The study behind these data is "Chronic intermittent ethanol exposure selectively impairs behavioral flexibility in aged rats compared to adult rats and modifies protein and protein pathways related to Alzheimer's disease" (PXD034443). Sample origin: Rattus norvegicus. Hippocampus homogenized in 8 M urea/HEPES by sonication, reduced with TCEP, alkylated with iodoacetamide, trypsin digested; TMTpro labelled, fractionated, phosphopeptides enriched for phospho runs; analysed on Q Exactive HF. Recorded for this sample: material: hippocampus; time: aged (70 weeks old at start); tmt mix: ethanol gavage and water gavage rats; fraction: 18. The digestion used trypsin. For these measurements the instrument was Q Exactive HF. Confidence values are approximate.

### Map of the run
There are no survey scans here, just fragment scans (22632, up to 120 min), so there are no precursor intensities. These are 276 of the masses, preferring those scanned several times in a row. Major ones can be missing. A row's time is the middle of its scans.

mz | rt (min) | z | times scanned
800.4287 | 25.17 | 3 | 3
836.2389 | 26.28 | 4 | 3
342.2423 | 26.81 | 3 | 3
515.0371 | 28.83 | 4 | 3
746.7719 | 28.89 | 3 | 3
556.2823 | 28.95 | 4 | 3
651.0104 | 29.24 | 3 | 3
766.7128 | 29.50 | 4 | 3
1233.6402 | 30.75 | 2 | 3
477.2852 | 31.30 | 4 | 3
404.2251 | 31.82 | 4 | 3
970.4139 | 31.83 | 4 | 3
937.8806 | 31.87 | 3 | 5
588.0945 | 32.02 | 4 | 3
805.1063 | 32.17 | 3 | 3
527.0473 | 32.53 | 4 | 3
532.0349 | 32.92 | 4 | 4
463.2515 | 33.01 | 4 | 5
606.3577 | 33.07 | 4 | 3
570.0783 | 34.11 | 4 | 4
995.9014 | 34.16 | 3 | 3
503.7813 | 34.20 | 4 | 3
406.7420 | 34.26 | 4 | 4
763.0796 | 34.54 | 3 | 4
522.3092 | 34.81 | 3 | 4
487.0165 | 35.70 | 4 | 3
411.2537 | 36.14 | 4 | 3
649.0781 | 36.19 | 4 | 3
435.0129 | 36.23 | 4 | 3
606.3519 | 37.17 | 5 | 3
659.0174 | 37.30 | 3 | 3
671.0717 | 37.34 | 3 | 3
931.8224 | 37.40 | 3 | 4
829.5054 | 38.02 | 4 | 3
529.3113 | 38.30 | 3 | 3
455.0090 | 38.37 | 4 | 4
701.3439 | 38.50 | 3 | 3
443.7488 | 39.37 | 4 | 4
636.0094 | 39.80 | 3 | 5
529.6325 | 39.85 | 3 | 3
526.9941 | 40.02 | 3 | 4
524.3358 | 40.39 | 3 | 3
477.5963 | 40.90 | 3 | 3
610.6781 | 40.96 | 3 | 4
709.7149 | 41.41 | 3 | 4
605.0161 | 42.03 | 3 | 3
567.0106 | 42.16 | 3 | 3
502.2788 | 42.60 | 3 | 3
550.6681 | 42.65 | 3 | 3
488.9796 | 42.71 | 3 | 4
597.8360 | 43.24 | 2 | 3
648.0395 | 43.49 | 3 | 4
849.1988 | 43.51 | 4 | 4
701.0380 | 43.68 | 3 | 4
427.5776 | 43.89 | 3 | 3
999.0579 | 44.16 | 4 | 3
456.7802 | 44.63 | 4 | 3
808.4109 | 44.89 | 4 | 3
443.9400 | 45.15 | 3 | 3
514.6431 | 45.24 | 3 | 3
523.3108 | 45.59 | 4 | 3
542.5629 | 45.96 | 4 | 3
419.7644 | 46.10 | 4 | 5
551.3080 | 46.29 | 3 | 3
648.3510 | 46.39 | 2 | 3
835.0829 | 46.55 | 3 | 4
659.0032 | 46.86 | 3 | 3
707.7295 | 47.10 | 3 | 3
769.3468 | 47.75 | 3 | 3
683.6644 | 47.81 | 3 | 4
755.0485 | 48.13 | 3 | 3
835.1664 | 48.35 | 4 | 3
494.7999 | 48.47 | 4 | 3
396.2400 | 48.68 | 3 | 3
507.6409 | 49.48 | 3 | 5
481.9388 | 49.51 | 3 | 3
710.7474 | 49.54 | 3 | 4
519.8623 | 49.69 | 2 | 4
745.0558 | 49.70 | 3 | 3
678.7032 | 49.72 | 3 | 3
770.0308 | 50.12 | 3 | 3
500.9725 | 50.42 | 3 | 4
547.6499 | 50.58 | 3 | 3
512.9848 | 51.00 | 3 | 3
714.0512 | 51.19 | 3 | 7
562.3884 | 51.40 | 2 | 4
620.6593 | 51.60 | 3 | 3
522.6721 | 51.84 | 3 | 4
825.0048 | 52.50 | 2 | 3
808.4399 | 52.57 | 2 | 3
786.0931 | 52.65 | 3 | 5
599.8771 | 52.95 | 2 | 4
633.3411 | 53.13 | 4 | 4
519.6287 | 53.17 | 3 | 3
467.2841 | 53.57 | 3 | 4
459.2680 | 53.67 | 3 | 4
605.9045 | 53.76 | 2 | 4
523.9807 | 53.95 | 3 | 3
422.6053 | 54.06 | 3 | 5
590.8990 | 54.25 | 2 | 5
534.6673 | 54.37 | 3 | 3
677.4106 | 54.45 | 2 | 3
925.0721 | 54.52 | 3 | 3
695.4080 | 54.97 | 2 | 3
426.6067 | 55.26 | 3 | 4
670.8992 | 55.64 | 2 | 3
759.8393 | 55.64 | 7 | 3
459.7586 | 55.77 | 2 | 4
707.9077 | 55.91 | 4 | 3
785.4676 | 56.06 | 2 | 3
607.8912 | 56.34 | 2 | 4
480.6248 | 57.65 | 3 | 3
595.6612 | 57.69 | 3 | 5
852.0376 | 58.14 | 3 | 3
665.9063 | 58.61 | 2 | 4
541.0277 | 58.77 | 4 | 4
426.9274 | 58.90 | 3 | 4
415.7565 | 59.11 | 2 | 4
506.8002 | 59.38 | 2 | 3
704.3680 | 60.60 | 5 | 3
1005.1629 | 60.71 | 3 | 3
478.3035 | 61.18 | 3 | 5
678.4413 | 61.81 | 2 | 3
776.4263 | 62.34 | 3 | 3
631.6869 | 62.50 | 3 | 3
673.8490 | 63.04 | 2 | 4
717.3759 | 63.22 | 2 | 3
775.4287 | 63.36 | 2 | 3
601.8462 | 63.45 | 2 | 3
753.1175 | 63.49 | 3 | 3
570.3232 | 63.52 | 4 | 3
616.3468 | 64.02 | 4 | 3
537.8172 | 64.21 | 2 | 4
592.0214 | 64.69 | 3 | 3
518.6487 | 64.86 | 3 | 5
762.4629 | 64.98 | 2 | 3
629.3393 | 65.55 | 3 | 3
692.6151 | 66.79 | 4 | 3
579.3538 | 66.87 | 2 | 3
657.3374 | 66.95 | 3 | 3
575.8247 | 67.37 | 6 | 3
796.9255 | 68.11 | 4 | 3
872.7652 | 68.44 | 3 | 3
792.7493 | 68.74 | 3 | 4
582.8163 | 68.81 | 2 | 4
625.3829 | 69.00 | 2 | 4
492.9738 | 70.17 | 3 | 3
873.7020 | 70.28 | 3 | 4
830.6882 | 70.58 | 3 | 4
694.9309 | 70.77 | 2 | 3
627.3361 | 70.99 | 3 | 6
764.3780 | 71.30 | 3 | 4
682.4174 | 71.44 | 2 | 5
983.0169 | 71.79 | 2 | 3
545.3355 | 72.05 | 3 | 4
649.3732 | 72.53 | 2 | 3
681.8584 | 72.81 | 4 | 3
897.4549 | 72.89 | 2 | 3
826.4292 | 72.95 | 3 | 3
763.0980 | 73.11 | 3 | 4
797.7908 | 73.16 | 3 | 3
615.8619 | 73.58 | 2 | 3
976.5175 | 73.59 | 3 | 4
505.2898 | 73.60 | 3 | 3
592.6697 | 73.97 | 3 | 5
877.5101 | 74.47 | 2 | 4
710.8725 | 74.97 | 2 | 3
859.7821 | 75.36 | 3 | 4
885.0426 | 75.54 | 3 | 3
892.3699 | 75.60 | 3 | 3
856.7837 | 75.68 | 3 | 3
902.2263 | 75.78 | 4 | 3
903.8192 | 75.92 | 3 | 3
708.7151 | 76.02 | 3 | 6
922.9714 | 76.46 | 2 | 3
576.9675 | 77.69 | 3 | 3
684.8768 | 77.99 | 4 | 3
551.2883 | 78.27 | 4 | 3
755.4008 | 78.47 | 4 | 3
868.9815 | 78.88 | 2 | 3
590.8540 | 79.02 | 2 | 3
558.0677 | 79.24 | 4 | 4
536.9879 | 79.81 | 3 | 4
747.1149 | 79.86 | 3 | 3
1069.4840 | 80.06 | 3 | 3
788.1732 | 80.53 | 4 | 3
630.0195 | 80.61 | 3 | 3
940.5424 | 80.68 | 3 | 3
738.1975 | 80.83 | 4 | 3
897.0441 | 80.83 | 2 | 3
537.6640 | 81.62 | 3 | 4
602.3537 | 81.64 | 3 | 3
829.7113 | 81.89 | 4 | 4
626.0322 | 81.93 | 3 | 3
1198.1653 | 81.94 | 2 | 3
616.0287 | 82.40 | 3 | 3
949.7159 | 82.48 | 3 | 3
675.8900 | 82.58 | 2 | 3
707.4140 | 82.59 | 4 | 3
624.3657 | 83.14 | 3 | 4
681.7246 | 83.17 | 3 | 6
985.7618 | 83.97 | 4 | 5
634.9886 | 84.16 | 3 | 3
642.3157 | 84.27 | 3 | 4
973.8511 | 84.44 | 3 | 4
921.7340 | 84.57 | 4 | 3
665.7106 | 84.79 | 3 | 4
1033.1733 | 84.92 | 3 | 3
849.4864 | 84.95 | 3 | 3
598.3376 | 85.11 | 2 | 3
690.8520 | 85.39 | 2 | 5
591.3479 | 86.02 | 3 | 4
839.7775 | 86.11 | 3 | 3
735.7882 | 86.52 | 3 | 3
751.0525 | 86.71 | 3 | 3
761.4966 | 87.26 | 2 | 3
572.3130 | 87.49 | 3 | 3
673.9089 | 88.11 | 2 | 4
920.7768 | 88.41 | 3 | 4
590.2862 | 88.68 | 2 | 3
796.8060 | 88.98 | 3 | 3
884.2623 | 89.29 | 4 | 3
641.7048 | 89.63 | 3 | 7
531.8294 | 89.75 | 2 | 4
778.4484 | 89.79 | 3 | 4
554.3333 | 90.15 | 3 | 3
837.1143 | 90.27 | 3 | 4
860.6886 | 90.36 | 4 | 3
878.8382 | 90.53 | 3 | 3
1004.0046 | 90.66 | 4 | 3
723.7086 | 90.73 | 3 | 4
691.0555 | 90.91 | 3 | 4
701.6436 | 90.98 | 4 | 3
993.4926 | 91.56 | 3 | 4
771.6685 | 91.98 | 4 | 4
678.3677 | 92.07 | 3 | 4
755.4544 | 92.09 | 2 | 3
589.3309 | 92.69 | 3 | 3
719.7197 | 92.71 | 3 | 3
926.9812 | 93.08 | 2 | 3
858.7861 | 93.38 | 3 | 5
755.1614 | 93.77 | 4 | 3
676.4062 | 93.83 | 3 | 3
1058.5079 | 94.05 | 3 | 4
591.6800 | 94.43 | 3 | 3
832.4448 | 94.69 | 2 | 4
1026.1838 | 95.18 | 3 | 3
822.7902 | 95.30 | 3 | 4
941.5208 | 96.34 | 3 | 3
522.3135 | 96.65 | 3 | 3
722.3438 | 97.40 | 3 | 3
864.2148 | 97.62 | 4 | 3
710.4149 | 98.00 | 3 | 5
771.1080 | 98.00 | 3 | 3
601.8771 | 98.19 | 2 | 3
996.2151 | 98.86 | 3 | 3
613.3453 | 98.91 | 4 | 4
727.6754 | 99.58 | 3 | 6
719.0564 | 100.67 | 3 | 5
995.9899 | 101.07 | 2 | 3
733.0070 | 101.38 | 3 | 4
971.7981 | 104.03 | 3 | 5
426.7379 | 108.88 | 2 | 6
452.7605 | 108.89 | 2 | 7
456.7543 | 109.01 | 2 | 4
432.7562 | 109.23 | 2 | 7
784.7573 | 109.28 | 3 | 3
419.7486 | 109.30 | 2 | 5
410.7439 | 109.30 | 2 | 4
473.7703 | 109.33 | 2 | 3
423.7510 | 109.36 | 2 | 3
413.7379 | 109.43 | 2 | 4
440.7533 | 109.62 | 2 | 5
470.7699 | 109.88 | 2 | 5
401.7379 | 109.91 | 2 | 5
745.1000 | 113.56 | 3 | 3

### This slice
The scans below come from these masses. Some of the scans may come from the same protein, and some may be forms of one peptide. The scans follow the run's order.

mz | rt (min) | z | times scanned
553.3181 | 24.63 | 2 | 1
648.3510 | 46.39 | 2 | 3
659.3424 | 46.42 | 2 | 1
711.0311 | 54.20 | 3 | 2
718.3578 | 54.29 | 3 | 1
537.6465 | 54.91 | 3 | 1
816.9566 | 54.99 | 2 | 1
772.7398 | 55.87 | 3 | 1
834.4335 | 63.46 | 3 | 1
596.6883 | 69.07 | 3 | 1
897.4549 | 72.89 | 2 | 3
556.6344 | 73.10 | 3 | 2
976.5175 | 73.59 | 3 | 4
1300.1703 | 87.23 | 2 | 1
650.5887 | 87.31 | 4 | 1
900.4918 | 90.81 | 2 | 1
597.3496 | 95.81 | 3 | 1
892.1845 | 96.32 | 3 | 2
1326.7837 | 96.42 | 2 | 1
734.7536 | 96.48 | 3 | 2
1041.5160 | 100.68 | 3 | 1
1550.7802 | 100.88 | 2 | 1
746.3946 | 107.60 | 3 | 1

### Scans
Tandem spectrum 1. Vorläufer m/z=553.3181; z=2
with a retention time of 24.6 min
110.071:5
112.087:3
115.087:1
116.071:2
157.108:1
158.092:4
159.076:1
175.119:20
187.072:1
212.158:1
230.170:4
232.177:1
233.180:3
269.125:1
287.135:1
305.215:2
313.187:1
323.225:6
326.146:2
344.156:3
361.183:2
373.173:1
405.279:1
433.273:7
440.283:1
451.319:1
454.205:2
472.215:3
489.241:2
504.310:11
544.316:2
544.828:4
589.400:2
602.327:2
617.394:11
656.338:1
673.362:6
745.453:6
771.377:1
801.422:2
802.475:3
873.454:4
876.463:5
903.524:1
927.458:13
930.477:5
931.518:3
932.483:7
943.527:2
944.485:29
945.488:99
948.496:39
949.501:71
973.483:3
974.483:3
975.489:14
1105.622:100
Labelled peaks: y_1 +R at 175.119, y_3 +GE at 361.183, y_4 +Q at 489.241, y_5 +L at 602.327, y_6 +A at 673.362, b_1 +(tmtpro)-Q at 433.273, b_2 +A at 504.310, b_3 +L at 617.394, b_4 +Q at 745.453, b_5 +G at 802.475, b_6 +E at 931.518, y_1-18 at 157.108, y_1-17 at 158.092, y_2-17 at 287.135, y_3-17 at 344.156, y_4-17 at 472.215, y_6-17 at 656.338, a_1 at 405.279, a_3 at 589.400, a_6 at 903.524, parent-18^2+ at 544.316, parent at 1105.622, imm. R-17 at 112.087, intact tag at 305.215
Possible peptides:
* (tmtpro)-QALQGER, 99%
Source protein: Neurofilament light polypeptide (Nefl, P19527)

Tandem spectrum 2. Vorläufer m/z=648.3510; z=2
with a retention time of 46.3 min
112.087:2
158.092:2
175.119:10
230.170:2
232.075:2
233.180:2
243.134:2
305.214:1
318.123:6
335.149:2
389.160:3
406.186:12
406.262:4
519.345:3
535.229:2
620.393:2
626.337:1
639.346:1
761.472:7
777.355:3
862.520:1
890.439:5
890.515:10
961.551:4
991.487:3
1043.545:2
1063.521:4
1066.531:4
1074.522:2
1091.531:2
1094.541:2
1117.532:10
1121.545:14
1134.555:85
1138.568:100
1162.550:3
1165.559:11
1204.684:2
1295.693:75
Labelled peaks: y_1 +R at 175.119, y_2 +C(cam) at 335.149, y_3 +A at 406.186, y_4 +E at 535.229, y_6 +EI at 777.355, y_7 +L at 890.439, b_1 +(tmtpro)-T at 406.262, b_2 +L at 519.345, b_4 +EI at 761.472, b_5 +E at 890.515, b_6 +A at 961.551, y_1-17 at 158.092, y_2-17 at 318.123, y_3-17 at 389.160, a_3 at 620.393, a_5 at 862.520, parent-18^2+ at 639.346, parent at 1295.693, imm. R-17 at 112.087, intact tag at 305.214
Possible peptides:
* (tmtpro)-TLEIEAC(cam)R, 99%
Source protein: Neurofilament light polypeptide (Nefl, P19527)

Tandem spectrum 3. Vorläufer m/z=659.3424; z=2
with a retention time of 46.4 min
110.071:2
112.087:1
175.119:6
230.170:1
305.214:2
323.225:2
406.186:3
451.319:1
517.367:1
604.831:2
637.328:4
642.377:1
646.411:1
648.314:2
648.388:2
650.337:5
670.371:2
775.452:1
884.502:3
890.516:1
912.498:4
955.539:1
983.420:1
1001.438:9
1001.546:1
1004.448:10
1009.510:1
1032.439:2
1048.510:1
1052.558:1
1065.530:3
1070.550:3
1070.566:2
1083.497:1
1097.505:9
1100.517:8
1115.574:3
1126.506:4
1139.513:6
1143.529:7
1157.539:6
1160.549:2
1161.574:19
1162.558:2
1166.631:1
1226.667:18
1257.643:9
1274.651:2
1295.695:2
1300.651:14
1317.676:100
Labelled peaks: y_1 +R at 175.119, y_3 +AC(cam) at 406.186, b_3 +(tmtpro)-TLE at 648.388, b_5 +IE(na) at 912.498, a_5 at 884.502, parent-18^2+ at 650.337, parent at 1317.676, imm. R-17 at 112.087, intact tag at 305.214
Possible peptides:
* (tmtpro)-TLEIEAC(cam)R, carrying a sodium ion in place of a proton (+21.982 Da) at an undetermined site, 25%
Source protein: Neurofilament light polypeptide (Nefl, P19527), if the peptide is right

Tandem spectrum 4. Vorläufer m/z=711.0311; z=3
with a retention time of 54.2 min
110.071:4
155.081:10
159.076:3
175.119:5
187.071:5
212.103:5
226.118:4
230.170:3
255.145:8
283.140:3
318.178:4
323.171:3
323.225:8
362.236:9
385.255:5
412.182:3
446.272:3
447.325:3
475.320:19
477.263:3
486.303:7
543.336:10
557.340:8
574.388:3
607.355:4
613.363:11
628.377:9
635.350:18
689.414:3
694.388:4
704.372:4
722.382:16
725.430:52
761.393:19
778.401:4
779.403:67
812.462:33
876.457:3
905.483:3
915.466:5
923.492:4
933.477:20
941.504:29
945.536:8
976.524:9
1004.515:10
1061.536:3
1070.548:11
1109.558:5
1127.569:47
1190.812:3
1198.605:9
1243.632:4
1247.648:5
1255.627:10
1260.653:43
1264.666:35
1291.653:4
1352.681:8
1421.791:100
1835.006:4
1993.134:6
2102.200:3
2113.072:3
Labelled peaks: y_1 +R at 175.119, y_3 +LP at 385.255, y_4 +T at 486.303, y_5 +A at 557.340, y_6 +A at 628.377, y_7 +P at 725.430, y_8 +S at 812.462, y_9 +E at 941.504, y_10 +E at 1070.548, y_11 +G at 1127.569, y_12 +A at 1198.605, y_13 +G at 1255.627, y_14 +P at 1352.681, b_1 +(tmtpro)-G at 362.236, b_2 +L at 475.320, b_3 +C(cam) at 635.350, b_4 +S at 722.382, b_5 +G at 779.403, b_6 +P at 876.457, b_7 +G at 933.477, b_8 +A at 1004.515, b_9 +G at 1061.536, y_2-17 at 255.145, y_9-18 at 923.492, y_11-18 at 1109.558, b_4-18 at 704.372, b_5-18 at 761.393, b_7-18 at 915.466, a_2 at 447.325, a_3 at 607.355, a_4 at 694.388, a_7 at 905.483, a_8 at 976.524, GP internal at 155.081, GE-28 internal at 159.076, GE internal at 187.071, GPG internal at 212.103, PGA internal at 226.118, GPGA internal at 283.140, PGAGE internal at 412.182
Possible peptides:
* (tmtpro)-GLC(cam)SGPGAGEESPAATLPR, 99%
Source protein: Membrane-associated progesterone receptor component 2 (Pgrmc2, Q5XIU9)

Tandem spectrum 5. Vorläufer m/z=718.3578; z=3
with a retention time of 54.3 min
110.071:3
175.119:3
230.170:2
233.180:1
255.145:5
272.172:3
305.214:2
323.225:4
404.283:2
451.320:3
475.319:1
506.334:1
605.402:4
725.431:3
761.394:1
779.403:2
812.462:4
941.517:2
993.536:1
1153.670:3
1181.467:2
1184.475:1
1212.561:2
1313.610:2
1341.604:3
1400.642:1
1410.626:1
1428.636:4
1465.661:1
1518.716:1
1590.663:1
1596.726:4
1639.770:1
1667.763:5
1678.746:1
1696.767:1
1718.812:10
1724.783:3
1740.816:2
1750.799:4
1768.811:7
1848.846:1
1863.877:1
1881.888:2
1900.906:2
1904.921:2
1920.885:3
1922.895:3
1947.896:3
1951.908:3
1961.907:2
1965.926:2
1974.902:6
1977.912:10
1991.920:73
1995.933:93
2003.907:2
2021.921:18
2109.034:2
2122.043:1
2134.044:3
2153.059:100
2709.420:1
Labelled peaks: y_1 +R at 175.119, y_2 +P at 272.172, y_7 at 725.431, y_8 +S at 812.462, y_16 at 1518.716, y_17 +C(cam) at 1678.746, b_2 +(tmtpro)-GL at 475.319, b_5 +C(cam)SG at 779.403, b_10 at 1212.561, b_11 +E at 1341.604, b_12 +S at 1428.636, b_14 +PA at 1596.726, b_15 +A at 1667.763, b_16 +T at 1768.811, b_17 +L at 1881.888, y_2-17 at 255.145, b_5-18 at 761.394, b_12-18 at 1410.626, b_16-18 at 1750.799, b_17-18 at 1863.877, a_11 at 1313.610, a_12 at 1400.642, a_15 at 1639.770, a_16 at 1740.816, parent at 2153.059, intact tag at 305.214
Possible peptides:
* (tmtpro)-GLC(cam)SGPGAGEESPAATLPR + a sodium ion in place of a proton (+21.982 Da) (site open), 40%
Source protein: Membrane-associated progesterone receptor component 2 (Pgrmc2, Q5XIU9), if the peptide is right

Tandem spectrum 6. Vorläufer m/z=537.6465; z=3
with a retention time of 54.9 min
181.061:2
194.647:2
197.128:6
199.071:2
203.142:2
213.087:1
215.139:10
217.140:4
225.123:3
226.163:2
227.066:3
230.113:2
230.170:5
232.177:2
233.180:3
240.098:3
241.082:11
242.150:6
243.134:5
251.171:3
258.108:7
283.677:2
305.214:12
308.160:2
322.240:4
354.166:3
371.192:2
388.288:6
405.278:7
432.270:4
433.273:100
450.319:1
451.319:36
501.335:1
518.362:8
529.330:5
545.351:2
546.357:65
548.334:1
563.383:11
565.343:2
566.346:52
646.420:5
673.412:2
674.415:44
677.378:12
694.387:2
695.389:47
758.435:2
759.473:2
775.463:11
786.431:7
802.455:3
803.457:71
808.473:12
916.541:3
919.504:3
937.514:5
Labelled peaks: y_1 +K(tmtpro) at 451.319, y_1^2+ at 226.163, y_2 +D at 566.346, y_2^2+ at 283.677, y_3 +E at 695.389, y_4 +L at 808.473, y_5 +E at 937.514, b_1 +(tmtpro)-Q at 433.273, b_2 +L at 546.357, b_3 +Q at 674.415, b_4 +E at 803.457, b_5 +L at 916.541, y_2-18 at 548.334, y_3-18 at 677.378, y_5-18 at 919.504, b_2-17 at 529.330, b_4-17 at 786.431, a_1 at 405.278, a_2 at 518.362, a_3 at 646.420, a_4 at 775.463, EL-28 internal at 215.139, EL-18 internal at 225.123, QE-28 internal at 230.113, QE-18 internal at 240.098, LQ internal at 242.150, EL internal at 243.134, QE internal at 258.108, LQE internal at 371.192, intact tag at 305.214
Possible peptides:
* (tmtpro)-QLQELEDK(tmtpro), 99%
Source protein: Neurofilament light polypeptide (Nefl, P19527)

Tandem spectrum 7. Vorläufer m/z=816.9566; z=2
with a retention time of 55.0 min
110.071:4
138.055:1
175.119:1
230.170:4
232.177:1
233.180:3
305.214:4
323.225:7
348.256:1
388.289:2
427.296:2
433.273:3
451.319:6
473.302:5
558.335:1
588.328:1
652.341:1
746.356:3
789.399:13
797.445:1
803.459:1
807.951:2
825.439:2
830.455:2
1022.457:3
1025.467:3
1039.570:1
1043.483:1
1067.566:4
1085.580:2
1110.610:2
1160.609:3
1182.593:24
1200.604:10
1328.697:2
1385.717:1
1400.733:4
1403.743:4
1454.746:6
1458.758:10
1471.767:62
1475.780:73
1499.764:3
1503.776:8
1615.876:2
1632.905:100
Labelled peaks: y_1 +K(tmtpro) at 451.319, y_4 +LE(na)D at 830.455, b_1 +(tmtpro)-Q at 433.273, b_4 +LQE at 803.459, b_6 +LE(na) at 1067.566, b_7 +D at 1182.593, a_6 at 1039.570, parent-18^2+ at 807.951, parent at 1632.905, intact tag at 305.214
Possible peptides:
* (tmtpro)-QLQELEDK(tmtpro) + a sodium ion in place of a proton (+21.982 Da) (site open), 40%
Source protein: Neurofilament light polypeptide (Nefl, P19527), if the peptide is right

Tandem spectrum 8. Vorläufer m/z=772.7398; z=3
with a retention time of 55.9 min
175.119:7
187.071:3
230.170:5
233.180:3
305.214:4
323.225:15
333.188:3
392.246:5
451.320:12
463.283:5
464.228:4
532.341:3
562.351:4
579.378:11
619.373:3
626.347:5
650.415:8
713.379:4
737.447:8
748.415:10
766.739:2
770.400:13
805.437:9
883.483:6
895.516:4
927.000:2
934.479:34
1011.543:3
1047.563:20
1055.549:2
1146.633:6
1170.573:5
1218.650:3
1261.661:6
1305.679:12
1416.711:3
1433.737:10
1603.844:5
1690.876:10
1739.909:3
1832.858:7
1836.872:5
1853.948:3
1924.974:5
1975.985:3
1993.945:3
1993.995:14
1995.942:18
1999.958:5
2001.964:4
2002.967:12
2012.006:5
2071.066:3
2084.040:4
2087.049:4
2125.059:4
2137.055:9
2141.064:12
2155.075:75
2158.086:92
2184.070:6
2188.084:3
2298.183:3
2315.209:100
Labelled peaks: y_1 +K(tmtpro) at 451.320, y_2 +Q at 579.378, y_3 +A at 650.415, y_4 +S at 737.447, y_6 +GT at 895.516, y_7 +C(cam) at 1055.549, y_8 +D at 1170.573, b_2 +(tmtpro)-LN at 532.341, b_3 +S at 619.373, b_4 +E at 748.415, b_5 +G at 805.437, b_6 +E at 934.479, b_7 +L at 1047.563, b_8 +V at 1146.633, b_9 +D at 1261.661, y_2-17 at 562.351, parent-18^3+ at 766.739, intact tag at 305.214
Possible peptides:
* (tmtpro)-LNSEGELVDC(cam)GTSAQK(tmtpro), 99%
Source protein: Sepiapterin reductase (Spr, P18297)

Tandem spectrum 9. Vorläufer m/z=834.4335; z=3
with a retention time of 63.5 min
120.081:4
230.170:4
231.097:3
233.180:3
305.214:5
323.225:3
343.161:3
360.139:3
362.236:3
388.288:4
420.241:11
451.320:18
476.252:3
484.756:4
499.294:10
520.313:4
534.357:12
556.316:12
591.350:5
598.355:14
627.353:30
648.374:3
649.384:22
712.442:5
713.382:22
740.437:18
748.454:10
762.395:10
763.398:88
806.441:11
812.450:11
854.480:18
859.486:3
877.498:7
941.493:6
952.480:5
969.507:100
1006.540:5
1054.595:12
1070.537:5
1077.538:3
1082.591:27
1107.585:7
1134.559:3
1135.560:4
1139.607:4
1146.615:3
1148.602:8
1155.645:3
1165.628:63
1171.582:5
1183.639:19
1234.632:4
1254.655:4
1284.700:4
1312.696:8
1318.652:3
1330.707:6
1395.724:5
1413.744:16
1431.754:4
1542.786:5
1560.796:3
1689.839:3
Labelled peaks: y_1 +K(tmtpro) at 451.320, y_2 +M(ox) at 598.355, y_3 +D at 713.382, y_4 +V at 812.450, y_5 +E at 941.493, y_6 +E at 1070.537, y_7 +T at 1171.582, y_8 +F at 1318.652, b_1 +(tmtpro)-G at 362.236, b_2 +H at 499.294, b_3 +G at 556.316, b_4 +A at 627.353, b_5 +L at 740.437, b_6 +N at 854.480, b_7 +D at 969.507, b_8 +L at 1082.591, b_9 +T at 1183.639, b_10 +F at 1330.707, b_11 +T at 1431.754, b_12 +E at 1560.796, b_13 +E at 1689.839, b_15^2+ +VD at 952.480, y_2-64 at 534.357, y_3-64 at 649.384, y_4-64 at 748.454, y_5-64 at 877.498, y_6-64 at 1006.540, y_7-64 at 1107.585, y_8-64 at 1254.655, b_7-18^2+ at 476.252, b_9-18 at 1165.628, b_10-18 at 1312.696, b_11-18 at 1413.744, b_12-18 at 1542.786, a_5 at 712.442, a_8 at 1054.595, a_9 at 1155.645, TE internal at 231.097, LND internal at 343.161, TEE internal at 360.139, imm. F at 120.081, intact tag at 305.214
Possible peptides:
* (tmtpro)-GHGALNDLTFTEEVDM(ox)K(tmtpro), 99%
Source protein: Inter-alpha-trypsin inhibitor heavy chain H3 (Itih3, Q63416)

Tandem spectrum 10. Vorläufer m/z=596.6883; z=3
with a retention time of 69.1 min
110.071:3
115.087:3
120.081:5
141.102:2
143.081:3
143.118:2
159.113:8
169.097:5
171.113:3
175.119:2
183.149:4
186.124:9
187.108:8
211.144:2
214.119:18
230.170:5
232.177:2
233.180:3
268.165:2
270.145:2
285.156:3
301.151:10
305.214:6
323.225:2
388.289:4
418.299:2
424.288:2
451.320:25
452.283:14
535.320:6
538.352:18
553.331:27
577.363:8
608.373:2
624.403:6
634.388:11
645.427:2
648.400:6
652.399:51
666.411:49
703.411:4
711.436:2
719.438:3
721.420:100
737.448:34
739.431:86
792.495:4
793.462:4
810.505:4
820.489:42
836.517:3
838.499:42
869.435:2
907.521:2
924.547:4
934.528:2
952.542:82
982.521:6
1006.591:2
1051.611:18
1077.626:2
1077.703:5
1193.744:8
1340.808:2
Labelled peaks: y_1 +K(tmtpro) at 451.320, y_2 +S at 538.352, y_4 +AG at 666.411, y_5 +A at 737.448, y_6 +V at 836.517, b_1 +(tmtpro)-F at 452.283, b_2 +T at 553.331, b_3 +V at 652.399, b_4 +S at 739.431, b_5 +V at 838.499, b_6 +N at 952.542, b_7 +V at 1051.611, y_3-18 at 577.363, y_4-18 at 648.400, y_5-18 at 719.438, b_2-18 at 535.320, b_3-18 at 634.388, b_4-18 at 721.420, b_5-18 at 820.489, b_6-18 at 934.528, a_1 at 424.288, a_3 at 624.403, a_4 at 711.436, a_5 at 810.505, a_6 at 924.547, AA-28 internal at 115.087, AA internal at 143.081, VA-28 internal at 143.118, VS-28 internal at 159.113, VS-18 internal at 169.097, VA internal at 171.113, VN-28 internal at 186.124, VS internal at 187.108, VN internal at 214.119, NVA internal at 285.156, SVN internal at 301.151, imm. F at 120.081, intact tag at 305.214
Possible peptides:
* (tmtpro)-FTVSVNVAAGSK(tmtpro), 99%
Source protein: Inter-alpha-trypsin inhibitor heavy chain H3 (Itih3, Q63416)

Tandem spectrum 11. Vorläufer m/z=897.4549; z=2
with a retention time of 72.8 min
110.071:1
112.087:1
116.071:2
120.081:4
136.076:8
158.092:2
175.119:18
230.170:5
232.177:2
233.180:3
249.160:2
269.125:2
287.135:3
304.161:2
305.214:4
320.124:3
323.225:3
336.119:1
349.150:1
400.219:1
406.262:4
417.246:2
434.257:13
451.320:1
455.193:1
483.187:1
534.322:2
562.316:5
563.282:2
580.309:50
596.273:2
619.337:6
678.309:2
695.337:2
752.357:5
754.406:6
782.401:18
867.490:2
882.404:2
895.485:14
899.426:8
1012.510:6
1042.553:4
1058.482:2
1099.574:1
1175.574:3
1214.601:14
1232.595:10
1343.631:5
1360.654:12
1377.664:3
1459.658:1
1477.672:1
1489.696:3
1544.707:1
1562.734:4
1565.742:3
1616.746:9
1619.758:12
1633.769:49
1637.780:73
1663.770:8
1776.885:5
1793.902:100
Labelled peaks: y_1 +R at 175.119, y_2 +E at 304.161, y_3 +I at 417.246, y_4 +Y at 580.309, y_5 +D at 695.337, y_6 +G at 752.357, y_7 +F at 899.426, y_8 +I at 1012.510, y_9 +Y at 1175.574, y_10 +G at 1232.595, y_11 +Q at 1360.654, b_1 +(tmtpro)-E at 434.257, b_2 +Q at 562.316, b_3 +G at 619.337, b_4 +Y at 782.401, b_5 +I at 895.485, b_6 +F at 1042.553, b_7 +G at 1099.574, b_8 +D at 1214.601, b_9 +Y at 1377.664, y_1-17 at 158.092, y_2-17 at 287.135, y_3-17 at 400.219, y_4-17 at 563.282, y_5-17 at 678.309, y_7-17 at 882.404, y_11-17 at 1343.631, a_1 at 406.262, a_2 at 534.322, a_4 at 754.406, a_5 at 867.490, parent at 1793.902, FGD internal at 320.124, GDY internal at 336.119, QGY internal at 349.150, FGDY internal at 483.187, imm. R-17 at 112.087, imm. F at 120.081, imm. Y at 136.076, intact tag at 305.214
Possible peptides:
* (tmtpro)-EQGYIFGDYIER, 99%
Source protein: Inter-alpha-trypsin inhibitor heavy chain H3 (Itih3, Q63416)

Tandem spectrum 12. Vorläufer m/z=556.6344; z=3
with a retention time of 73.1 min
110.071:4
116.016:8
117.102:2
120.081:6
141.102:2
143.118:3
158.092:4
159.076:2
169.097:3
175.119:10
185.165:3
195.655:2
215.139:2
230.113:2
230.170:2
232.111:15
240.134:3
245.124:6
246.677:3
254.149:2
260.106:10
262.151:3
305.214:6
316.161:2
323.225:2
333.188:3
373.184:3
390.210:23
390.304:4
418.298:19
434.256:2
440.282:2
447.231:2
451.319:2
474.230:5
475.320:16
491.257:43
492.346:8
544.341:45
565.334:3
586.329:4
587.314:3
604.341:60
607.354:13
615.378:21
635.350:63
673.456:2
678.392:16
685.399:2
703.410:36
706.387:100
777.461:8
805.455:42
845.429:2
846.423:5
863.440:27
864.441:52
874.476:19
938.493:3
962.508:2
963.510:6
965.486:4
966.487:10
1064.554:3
Labelled peaks: y_1 +R at 175.119, y_2 +S at 262.151, y_3 +A at 333.188, y_4 +G at 390.210, y_5 +T at 491.257, y_6 +L at 604.341, y_7 +V at 703.410, y_8 +C(cam) at 863.440, y_9 +V at 962.508, b_1 +(tmtpro)-L at 418.298, b_2 +G at 475.320, b_3 +C(cam) at 635.350, b_4 +A at 706.387, b_5 +V at 805.455, b_6 +C(cam) at 965.486, b_7 +V at 1064.554, y_1-17 at 158.092, y_2-17 at 245.124, y_3-17 at 316.161, y_4-17 at 373.184, y_5-17 at 474.230, y_6-18 at 586.329, y_6-17 at 587.314, y_7-18 at 685.399, y_8-18 at 845.429, a_1 at 390.304, a_3 at 607.354, a_4 at 678.392, a_5 at 777.461, TG internal at 159.076, LT internal at 215.139, TGA internal at 230.113, VC(cam)-28 internal at 232.111, VC(cam) internal at 260.106, intact tag at 305.214
Possible peptides:
* (tmtpro)-LGC(cam)AVC(cam)VLTGASR, 99%
Source protein: Sepiapterin reductase (Spr, P18297)

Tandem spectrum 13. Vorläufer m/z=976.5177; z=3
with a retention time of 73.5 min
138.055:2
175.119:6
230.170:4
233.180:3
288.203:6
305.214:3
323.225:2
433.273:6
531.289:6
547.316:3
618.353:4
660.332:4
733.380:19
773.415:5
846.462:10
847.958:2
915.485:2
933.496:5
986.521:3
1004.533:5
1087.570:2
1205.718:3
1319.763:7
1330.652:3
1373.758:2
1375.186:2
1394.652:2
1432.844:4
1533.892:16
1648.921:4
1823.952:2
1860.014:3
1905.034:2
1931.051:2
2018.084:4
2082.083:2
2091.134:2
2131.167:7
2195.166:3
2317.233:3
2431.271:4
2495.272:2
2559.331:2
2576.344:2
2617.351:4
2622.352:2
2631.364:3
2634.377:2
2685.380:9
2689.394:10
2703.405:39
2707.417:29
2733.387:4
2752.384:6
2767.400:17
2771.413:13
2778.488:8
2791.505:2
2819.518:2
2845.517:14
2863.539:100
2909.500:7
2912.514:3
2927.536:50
Labelled peaks: y_1 +R at 175.119, y_2 +L at 288.203, y_4 +NE at 531.289, y_5 +E at 660.332, y_6 +L at 773.415, y_7 +K(tmtpro) at 1205.718, y_8 +N at 1319.763, y_9 +I at 1432.844, y_10 +T at 1533.892, y_11 +D at 1648.921, y_15 at 2082.083, y_16 +I at 2195.166, y_19 +NAD at 2495.272, b_1 +(tmtpro)-Q at 433.273, b_2 +N at 547.316, b_3 +A at 618.353, b_4 +D at 733.380, b_5 +I at 846.462, b_6 +S at 933.496, b_7 +A at 1004.533, b_10 +M(ox)QD at 1394.652, y_13-64 at 1860.014, y_14-64 at 1931.051, y_15-64 at 2018.084, y_16-64 at 2131.167, y_18-64 at 2317.233, y_19-64 at 2431.271, b_6-18 at 915.485, b_7-18 at 986.521, b_8-64 at 1087.570, b_10-64 at 1330.652, b_14-64 at 2091.134, b_18-64 at 2576.344, b_18-18 at 2622.352, parent at 2927.536, intact tag at 305.214
Possible peptides:
* (tmtpro)-QNADISAM(ox)QDTINK(tmtpro)LENELR, 99%
Source protein: Neurofilament light polypeptide (Nefl, P19527)

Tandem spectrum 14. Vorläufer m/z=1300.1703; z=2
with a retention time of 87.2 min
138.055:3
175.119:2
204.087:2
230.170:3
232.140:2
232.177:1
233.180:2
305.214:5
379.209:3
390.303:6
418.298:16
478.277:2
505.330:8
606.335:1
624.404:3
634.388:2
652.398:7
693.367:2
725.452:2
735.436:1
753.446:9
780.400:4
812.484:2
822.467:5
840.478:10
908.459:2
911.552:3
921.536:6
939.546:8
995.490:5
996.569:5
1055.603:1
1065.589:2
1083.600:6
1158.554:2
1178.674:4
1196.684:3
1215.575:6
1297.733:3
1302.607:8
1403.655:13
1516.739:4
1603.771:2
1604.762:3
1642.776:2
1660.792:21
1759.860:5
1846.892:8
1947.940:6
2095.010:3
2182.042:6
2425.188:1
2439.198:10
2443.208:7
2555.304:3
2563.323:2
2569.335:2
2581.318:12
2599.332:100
Labelled peaks: y_1 +R at 175.119, y_2 +G at 232.140, y_3 +F at 379.209, y_4 +V at 478.277, y_5 +Q at 606.335, y_6 +S at 693.367, y_7 +S at 780.400, y_8 +Q at 908.459, y_9 +S at 995.490, y_10 +Y at 1158.554, y_11 +G at 1215.575, y_12 +S at 1302.607, y_13 +T at 1403.655, y_14 +I at 1516.739, y_15 +S at 1603.771, y_16 +G at 1660.792, y_17 +V at 1759.860, y_18 +S at 1846.892, y_19 +T at 1947.940, y_20 +F at 2095.010, y_21 +S at 2182.042, b_1 +(tmtpro)-L at 418.298, b_2 +S at 505.330, b_3 +F at 652.398, b_4 +T at 753.446, b_5 +S at 840.478, b_6 +V at 939.546, b_7 +G at 996.569, b_8 +S at 1083.600, b_9 +I at 1196.684, b_10 +T at 1297.733, y_16-18 at 1642.776, b_3-18 at 634.388, b_4-18 at 735.436, b_5-18 at 822.467, b_6-18 at 921.536, b_8-18 at 1065.589, b_9-18 at 1178.674, a_1 at 390.303, a_3 at 624.404, a_4 at 725.452, a_5 at 812.484, a_6 at 911.552, a_8 at 1055.603, parent at 2599.332, intact tag at 305.214, y_15 iso1 at 1604.762
Possible peptides:
* (tmtpro)-LSFTSVGSITSGYSQSSQVFGR, 99%
Source protein: Neurofilament light polypeptide (Nefl, P19527)

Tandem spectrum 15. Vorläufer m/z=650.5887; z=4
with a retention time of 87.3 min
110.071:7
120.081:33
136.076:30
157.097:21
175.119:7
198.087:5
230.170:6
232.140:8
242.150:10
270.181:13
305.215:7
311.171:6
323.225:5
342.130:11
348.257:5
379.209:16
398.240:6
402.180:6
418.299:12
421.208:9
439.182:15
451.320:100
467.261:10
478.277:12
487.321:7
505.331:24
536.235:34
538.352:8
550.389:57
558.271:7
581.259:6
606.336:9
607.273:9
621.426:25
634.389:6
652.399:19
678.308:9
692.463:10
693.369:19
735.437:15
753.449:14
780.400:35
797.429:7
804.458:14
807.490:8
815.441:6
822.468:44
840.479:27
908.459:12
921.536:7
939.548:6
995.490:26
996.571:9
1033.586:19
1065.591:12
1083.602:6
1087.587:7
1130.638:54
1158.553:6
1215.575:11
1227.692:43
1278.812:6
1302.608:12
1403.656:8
Same neutral mass as scan 14, at another charge and at about the same time. The peaks in common include that scan's y_6, y_7, y_8, y_9, y_10, y_11, y_12 and y_13.
Labelled peaks: y_1 +R at 175.119, y_2 +G at 232.140, y_3 +F at 379.209, y_4 +V at 478.277, y_5 +Q at 606.336, y_6 +S at 693.369, y_7 +S at 780.400, y_8 +Q at 908.459, y_9 +S at 995.490, y_10 +Y at 1158.553, y_11 +G at 1215.575, y_12 +S at 1302.608, y_13 +T at 1403.656, b_1 +(tmtpro)-L at 418.299, b_2 +S at 505.331, b_3 +F at 652.399, b_4 +T at 753.449, b_5 +S at 840.479, b_6 +V at 939.548, b_7 +G at 996.571, b_8 +S at 1083.602, b_2-18 at 487.321, b_3-18 at 634.389, b_4-18 at 735.437, b_5-18 at 822.468, b_6-18 at 921.536, b_8-18 at 1065.591, VG internal at 157.097, imm. F at 120.081, imm. Y at 136.076, intact tag at 305.215
Possible peptides:
* (tmtpro)-LSFTSVGSITSGYSQSSQVFGR, 99%
Source protein: Neurofilament light polypeptide (Nefl, P19527)

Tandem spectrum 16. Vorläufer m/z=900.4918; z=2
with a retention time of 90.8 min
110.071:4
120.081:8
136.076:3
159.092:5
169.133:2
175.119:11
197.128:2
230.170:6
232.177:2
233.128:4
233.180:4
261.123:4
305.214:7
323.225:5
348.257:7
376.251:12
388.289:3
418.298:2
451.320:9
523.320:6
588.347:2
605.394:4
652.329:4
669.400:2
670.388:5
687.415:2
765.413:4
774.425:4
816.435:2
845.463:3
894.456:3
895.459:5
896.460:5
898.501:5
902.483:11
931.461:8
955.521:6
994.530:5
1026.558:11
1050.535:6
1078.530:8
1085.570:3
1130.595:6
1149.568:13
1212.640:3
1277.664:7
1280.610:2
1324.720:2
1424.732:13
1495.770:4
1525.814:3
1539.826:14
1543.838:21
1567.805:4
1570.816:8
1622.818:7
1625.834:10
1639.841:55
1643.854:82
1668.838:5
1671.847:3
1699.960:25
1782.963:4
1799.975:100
Labelled peaks: y_1 +R at 175.119, y_5 at 588.347, y_6 +W at 774.425, y_7 +A at 845.463, y_8 +G at 902.483, y_9 +K(succ) at 1130.595, y_10 +F at 1277.664, y_11 +F at 1424.732, b_1 +(tmtpro)-A at 376.251, b_2 +F at 523.320, b_3 +F at 670.388, b_4 +K(succ) at 898.501, b_5 +G at 955.521, b_6 +A at 1026.558, b_7 +W at 1212.640, a_1 at 348.257, parent at 1799.975, imm. F at 120.081, imm. W at 159.092, intact tag at 305.214
Possible peptides:
* (tmtpro)-AFFK(succ)GAWSNVLR, 90%
Source protein: ADP/ATP translocase 1 (Slc25a4, Q05962) (or a close relative)

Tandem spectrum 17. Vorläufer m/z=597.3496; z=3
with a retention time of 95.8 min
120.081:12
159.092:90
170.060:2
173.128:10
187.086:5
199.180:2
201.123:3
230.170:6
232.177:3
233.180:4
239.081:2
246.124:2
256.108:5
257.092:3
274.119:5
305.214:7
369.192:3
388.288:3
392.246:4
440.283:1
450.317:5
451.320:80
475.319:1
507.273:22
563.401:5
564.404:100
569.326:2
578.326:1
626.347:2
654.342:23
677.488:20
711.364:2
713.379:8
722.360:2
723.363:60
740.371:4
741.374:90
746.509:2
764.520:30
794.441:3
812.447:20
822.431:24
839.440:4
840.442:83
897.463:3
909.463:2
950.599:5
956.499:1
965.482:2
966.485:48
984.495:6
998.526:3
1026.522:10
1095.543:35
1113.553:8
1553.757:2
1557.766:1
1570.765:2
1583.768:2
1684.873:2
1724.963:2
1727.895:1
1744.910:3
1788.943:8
Labelled peaks: y_1 +K(tmtpro) at 451.320, y_2 +L at 564.404, y_3 +I at 677.488, y_4 +S at 764.520, y_5 +W at 950.599, b_1 +(tmtpro)-S at 392.246, b_2 +D at 507.273, b_3 +F at 654.342, b_4 +S at 741.374, b_5 +V at 840.442, b_6 +W at 1026.522, b_7 +S at 1113.553, y_4-18 at 746.509, b_4-18 at 723.363, b_5-18 at 822.431, b_7-18 at 1095.543, a_3 at 626.347, a_4 at 713.379, a_5 at 812.447, a_6 at 998.526, SI-28 internal at 173.128, SI internal at 201.123, WS-28 internal at 246.124, WS-18 internal at 256.108, WS internal at 274.119, imm. F at 120.081, imm. W at 159.092, intact tag at 305.214
Possible peptides:
* (tmtpro)-SDFSVWSILK(tmtpro), 99%
Source protein: Oxysterol-binding protein (Osbpl2, A6KMB6)

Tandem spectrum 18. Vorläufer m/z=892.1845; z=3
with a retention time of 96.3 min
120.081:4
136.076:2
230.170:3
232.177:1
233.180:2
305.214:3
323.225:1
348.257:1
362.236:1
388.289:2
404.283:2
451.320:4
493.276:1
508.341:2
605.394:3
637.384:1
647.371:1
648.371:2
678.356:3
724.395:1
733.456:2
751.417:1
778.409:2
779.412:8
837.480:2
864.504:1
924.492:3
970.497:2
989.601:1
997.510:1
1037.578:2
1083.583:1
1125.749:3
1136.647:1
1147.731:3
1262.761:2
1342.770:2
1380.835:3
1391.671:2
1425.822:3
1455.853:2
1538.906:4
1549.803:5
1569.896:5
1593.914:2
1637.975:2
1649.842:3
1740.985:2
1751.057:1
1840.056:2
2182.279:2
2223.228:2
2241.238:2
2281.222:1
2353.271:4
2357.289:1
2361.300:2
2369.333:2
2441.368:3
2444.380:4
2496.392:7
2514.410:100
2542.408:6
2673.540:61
Labelled peaks: y_1 +K(tmtpro) at 451.320, y_4 +EIK(tmtpro) at 1125.749, y_5 +D(na) at 1262.761, y_6 +Y at 1425.822, y_7 +L at 1538.906, y_8 +V at 1637.975, y_9 +L at 1751.057, y_14 at 2182.279, b_1 +(tmtpro)-G at 362.236, b_2 +M at 493.276, b_5 +GGA at 678.356, b_7 +FV at 924.492, b_8 +L at 1037.578, b_9 +V at 1136.647, b_12 +LYD(na) at 1549.803, imm. F at 120.081, imm. Y at 136.076, intact tag at 305.214
Possible peptides:
* (tmtpro)-GMGGAFVLVLYDEIK(tmtpro)K(tmtpro) with a sodium ion in place of a proton (+21.982 Da); the site is not settled, 40%
Source protein: ADP/ATP translocase 1 (Slc25a4, Q05962) (or a close relative), if the peptide is right

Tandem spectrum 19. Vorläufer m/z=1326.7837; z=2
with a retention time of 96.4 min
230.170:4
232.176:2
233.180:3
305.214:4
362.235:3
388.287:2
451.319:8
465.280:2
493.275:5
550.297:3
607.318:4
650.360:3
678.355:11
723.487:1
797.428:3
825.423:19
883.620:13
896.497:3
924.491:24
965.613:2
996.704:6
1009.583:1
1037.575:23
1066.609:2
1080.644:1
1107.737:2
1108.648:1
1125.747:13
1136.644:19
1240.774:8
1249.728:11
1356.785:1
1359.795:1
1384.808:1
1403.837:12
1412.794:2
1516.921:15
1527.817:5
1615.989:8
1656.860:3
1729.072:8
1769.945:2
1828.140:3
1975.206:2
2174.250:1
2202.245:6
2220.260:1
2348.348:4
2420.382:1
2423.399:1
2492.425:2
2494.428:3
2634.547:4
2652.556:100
Labelled peaks: y_1 +K(tmtpro) at 451.319, y_2 +K(tmtpro) at 883.620, y_3 +I at 996.704, y_4 +E at 1125.747, y_5 +D at 1240.774, y_6 +Y at 1403.837, y_7 +L at 1516.921, y_8 +V at 1615.989, y_9 +L at 1729.072, y_10 +V at 1828.140, y_11 +F at 1975.206, y_14^2+ +GGA at 1080.644, b_1 +(tmtpro)-G at 362.235, b_2 +M at 493.275, b_3 +G at 550.297, b_4 +G at 607.318, b_5 +A at 678.355, b_6 +F at 825.423, b_7 +V at 924.491, b_8 +L at 1037.575, b_9 +V at 1136.644, b_10 +L at 1249.728, b_11 +Y at 1412.794, b_12 +D at 1527.817, b_13 +E at 1656.860, b_14 +I at 1769.945, b_15 +K(tmtpro) at 2202.245, y_4-18 at 1107.737, a_2 at 465.280, a_5 at 650.360, a_6 at 797.428, a_7 at 896.497, a_8 at 1009.583, a_9 at 1108.648, a_15 at 2174.250, parent at 2652.556, intact tag at 305.214
Possible peptides:
* (tmtpro)-GMGGAFVLVLYDEIK(tmtpro)K(tmtpro), 99%
Source protein: ADP/ATP translocase 1 (Slc25a4, Q05962) (or a close relative)

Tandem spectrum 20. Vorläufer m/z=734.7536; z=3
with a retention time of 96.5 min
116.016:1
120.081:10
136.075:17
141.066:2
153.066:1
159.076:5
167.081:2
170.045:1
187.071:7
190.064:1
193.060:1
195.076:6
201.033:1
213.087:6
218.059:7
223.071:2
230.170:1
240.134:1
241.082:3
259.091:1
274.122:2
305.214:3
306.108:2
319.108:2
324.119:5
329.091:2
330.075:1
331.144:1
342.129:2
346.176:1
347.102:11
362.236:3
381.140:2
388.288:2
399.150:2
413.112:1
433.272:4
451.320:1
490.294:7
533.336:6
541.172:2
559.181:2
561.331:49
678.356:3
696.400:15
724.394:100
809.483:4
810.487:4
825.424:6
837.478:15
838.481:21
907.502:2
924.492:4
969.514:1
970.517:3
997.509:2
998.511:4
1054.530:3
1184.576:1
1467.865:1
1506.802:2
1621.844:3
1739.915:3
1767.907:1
Labelled peaks: y_1 +K(tmtpro) at 451.320, b_1 +(tmtpro)-G at 362.236, b_5 at 678.356, b_6 +F at 825.424, b_7 +V at 924.492, imm. F at 120.081, imm. Y at 136.075, intact tag at 305.214
Possible peptides:
* (tmtpro)-GMGGAFVLVLYDE(-h2o)IK(tmtpro), 15%
* (tmtpro)-GMGGAFVLVLYD(-h2o)EIK(tmtpro), 15%
The site of the modification is ambiguous.
Source protein: ADP/ATP translocase 1 (Slc25a4, Q05962) (or a close relative), if the peptide is right

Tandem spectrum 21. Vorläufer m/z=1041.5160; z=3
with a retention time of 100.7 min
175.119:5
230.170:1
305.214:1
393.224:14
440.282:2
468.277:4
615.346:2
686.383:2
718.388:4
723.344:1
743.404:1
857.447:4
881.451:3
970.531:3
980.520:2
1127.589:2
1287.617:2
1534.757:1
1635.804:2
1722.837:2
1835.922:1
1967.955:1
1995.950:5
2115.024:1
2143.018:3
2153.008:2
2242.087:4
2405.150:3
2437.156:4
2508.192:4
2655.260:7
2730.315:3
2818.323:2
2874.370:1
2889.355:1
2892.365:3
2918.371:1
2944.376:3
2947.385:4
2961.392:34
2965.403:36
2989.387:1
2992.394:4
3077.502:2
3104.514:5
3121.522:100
Labelled peaks: no assignments
Possible peptides: unidentified

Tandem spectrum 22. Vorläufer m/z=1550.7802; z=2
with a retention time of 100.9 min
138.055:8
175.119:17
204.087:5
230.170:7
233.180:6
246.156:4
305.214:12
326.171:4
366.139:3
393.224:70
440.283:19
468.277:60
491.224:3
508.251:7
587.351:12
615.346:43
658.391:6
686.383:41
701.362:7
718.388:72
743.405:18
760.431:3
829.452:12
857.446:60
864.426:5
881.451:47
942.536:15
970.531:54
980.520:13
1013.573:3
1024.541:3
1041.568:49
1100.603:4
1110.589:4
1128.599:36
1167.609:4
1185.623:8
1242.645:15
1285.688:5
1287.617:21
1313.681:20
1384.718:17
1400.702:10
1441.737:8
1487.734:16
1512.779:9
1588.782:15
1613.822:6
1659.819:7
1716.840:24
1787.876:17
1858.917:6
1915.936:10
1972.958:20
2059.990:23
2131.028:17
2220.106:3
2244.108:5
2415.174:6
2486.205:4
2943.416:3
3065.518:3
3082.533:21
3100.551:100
Labelled peaks: y_1 +R at 175.119, y_2 +A at 246.156, y_3 +F at 393.224, y_4 +D at 508.251, y_6 +PL at 718.388, y_7 +Y at 881.451, y_8 +V at 980.520, y_10 +C(cam)F at 1287.617, y_11 +L at 1400.702, y_12 +S at 1487.734, y_13 +T at 1588.782, y_14 +A at 1659.819, y_15 +G at 1716.840, y_16 +A at 1787.876, y_17 +A at 1858.917, y_18 +G at 1915.936, y_19 +G at 1972.958, y_20 +S at 2059.990, y_21 +A at 2131.028, y_22 +L at 2244.108, y_24 +GN at 2415.174, y_25 +A at 2486.205, b_1 +(tmtpro)-Y at 468.277, b_2 +F at 615.346, b_3 +A at 686.383, b_4 +G at 743.405, b_5 +N at 857.446, b_6 +L at 970.531, b_7 +A at 1041.568, b_8 +S at 1128.599, b_9 +G at 1185.623, b_10 +G at 1242.645, b_11 +A at 1313.681, b_12 +A at 1384.718, b_13 +G at 1441.737, b_14 +A at 1512.779, b_15 +T at 1613.822, b_20 at 2220.106, y_4-17 at 491.224, y_6-17 at 701.362, y_7-17 at 864.426, b_7-17 at 1024.541, b_8-18 at 1110.589, b_9-18 at 1167.609, a_1 at 440.283, a_2 at 587.351, a_3 at 658.391, a_5 at 829.452, a_6 at 942.536, a_7 at 1013.573, a_8 at 1100.603, a_11 at 1285.688, parent at 3100.551, PLD internal at 326.171, intact tag at 305.214
Possible peptides:
* (tmtpro)-YFAGNLASGGAAGATSLC(cam)FVYPLDFAR, 99%
Source protein: ADP/ATP translocase 1 (Slc25a4, Q05962) (or a close relative)

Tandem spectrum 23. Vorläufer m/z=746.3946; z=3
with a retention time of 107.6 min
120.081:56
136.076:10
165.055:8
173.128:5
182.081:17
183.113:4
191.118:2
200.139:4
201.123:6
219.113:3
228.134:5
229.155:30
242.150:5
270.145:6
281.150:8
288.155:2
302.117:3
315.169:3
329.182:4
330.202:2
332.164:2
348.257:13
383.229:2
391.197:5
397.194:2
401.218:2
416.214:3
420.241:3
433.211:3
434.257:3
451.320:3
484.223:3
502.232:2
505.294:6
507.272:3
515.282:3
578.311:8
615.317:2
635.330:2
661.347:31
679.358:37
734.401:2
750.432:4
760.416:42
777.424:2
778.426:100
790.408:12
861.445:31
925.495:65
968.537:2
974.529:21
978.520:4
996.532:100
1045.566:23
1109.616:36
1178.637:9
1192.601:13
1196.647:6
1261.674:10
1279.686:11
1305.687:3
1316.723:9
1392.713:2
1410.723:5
Labelled peaks: y_1 +Y at 182.081, y_2 +V at 281.150, b_1 +(tmtpro)-D at 420.241, b_2 +S at 507.272, b_3 +A at 578.311, b_4 +T at 679.358, b_5 +V at 778.426, b_6 +F at 925.495, b_7 +A at 996.532, b_8 +L at 1109.616, b_9 +S at 1196.647, y_3-18 at 391.197, b_4-18 at 661.347, b_5-18 at 760.416, b_7-18 at 978.520, b_9-18 at 1178.637, b_10-18 at 1279.686, b_11-18 at 1410.723, a_5 at 750.432, a_7 at 968.537, TV-28 internal at 173.128, TV-18 internal at 183.113, FA-28 internal at 191.118, QV-28 internal at 200.139, TV internal at 201.123, FA internal at 219.113, QV internal at 228.134, IQ internal at 242.150, ISS-18 internal at 270.145, ISS internal at 288.155, SIQ internal at 329.182, MIS internal at 332.164, SSIQ internal at 416.214, LSTM internal at 433.211, imm. F at 120.081, imm. Y at 136.076
Possible peptides:
* (tmtpro)-DSATVFALSTMISSIQVY, 99%
Source protein: Atlastin-1 (Atl1, Q6PST4)

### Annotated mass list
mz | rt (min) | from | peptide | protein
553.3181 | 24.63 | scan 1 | (tmtpro)-QALQGER | Nefl
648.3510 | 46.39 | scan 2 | (tmtpro)-TLEIEAC(cam)R | Nefl
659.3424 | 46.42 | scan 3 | (tmtpro)-TLEIEAC(cam)R + a sodium ion in place of a proton (+21.982 Da) (site open) (only a guess) | Nefl, if the peptide is right
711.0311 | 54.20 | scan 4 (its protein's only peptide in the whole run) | (tmtpro)-GLC(cam)SGPGAGEESPAATLPR | Pgrmc2 (rests on one peptide)
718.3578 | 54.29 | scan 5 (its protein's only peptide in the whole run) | (tmtpro)-GLC(cam)SGPGAGEESPAATLPR with a sodium ion in place of a proton (+21.982 Da) (unlocalised) (only a guess) | Pgrmc2, if the peptide is right (rests on one peptide)
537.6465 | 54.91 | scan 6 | (tmtpro)-QLQELEDK(tmtpro) | Nefl
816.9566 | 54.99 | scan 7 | (tmtpro)-QLQELEDK(tmtpro) with a sodium ion in place of a proton (+21.982 Da) (unlocalised) (only a guess) | Nefl, if the peptide is right
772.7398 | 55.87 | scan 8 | (tmtpro)-LNSEGELVDC(cam)GTSAQK(tmtpro) | Spr
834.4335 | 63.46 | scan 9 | (tmtpro)-GHGALNDLTFTEEVDM(ox)K(tmtpro) | Itih3
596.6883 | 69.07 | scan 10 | (tmtpro)-FTVSVNVAAGSK(tmtpro) | Itih3
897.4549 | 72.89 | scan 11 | (tmtpro)-EQGYIFGDYIER | Itih3
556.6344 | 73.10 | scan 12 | (tmtpro)-LGC(cam)AVC(cam)VLTGASR | Spr
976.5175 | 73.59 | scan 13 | (tmtpro)-QNADISAM(ox)QDTINK(tmtpro)LENELR | Nefl
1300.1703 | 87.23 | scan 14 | (tmtpro)-LSFTSVGSITSGYSQSSQVFGR | Nefl
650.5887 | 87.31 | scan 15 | (tmtpro)-LSFTSVGSITSGYSQSSQVFGR | Nefl
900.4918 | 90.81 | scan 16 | (tmtpro)-AFFK(succ)GAWSNVLR | Slc25a4 (or a close relative)
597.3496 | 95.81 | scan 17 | (tmtpro)-SDFSVWSILK(tmtpro) | Osbpl2
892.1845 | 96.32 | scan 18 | (tmtpro)-GMGGAFVLVLYDEIK(tmtpro)K(tmtpro) and a sodium ion in place of a proton (+21.982 Da), position not fixed by the fragments (only a guess) | Slc25a4 (or a close relative), if the peptide is right
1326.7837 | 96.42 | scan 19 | (tmtpro)-GMGGAFVLVLYDEIK(tmtpro)K(tmtpro) | Slc25a4 (or a close relative)
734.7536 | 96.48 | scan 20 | (tmtpro)-GMGGAFVLVLYDE(-h2o)IK(tmtpro) (only a guess) | Slc25a4 (or a close relative), if the peptide is right
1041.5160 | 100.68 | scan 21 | unassigned | -
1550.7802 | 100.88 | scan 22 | (tmtpro)-YFAGNLASGGAAGATSLC(cam)FVYPLDFAR | Slc25a4 (or a close relative)
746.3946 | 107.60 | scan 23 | (tmtpro)-DSATVFALSTMISSIQVY | Atl1

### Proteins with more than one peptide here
- Scans 1, 2, 6, 13, 14 and 15: 5 peptides of Neurofilament light polypeptide (Nefl, P19527). These scans cover residues 158-164, 317-324, 333-360 and 401-422 of its 542 residues. Scans 3 and 7 may belong here too.
- Scans 8 and 12: 2 peptides of Sepiapterin reductase (Spr, P18297). These scans cover residues 6-18 and 226-241 of its 262 residues.
- Scans 9, 10 and 11: 3 peptides of Inter-alpha-trypsin inhibitor heavy chain H3 (Itih3, Q63416). These scans cover residues 138-149, 521-537 and 545-556 of its 887 residues.
- Scans 16, 19 and 22: 3 peptides of ADP/ATP translocase 1 (Slc25a4, Q05962). These scans cover residues 112-138 and 269-296 of its 298 residues. Each could also come from a close relative. Scans 18 and 20 may belong here too.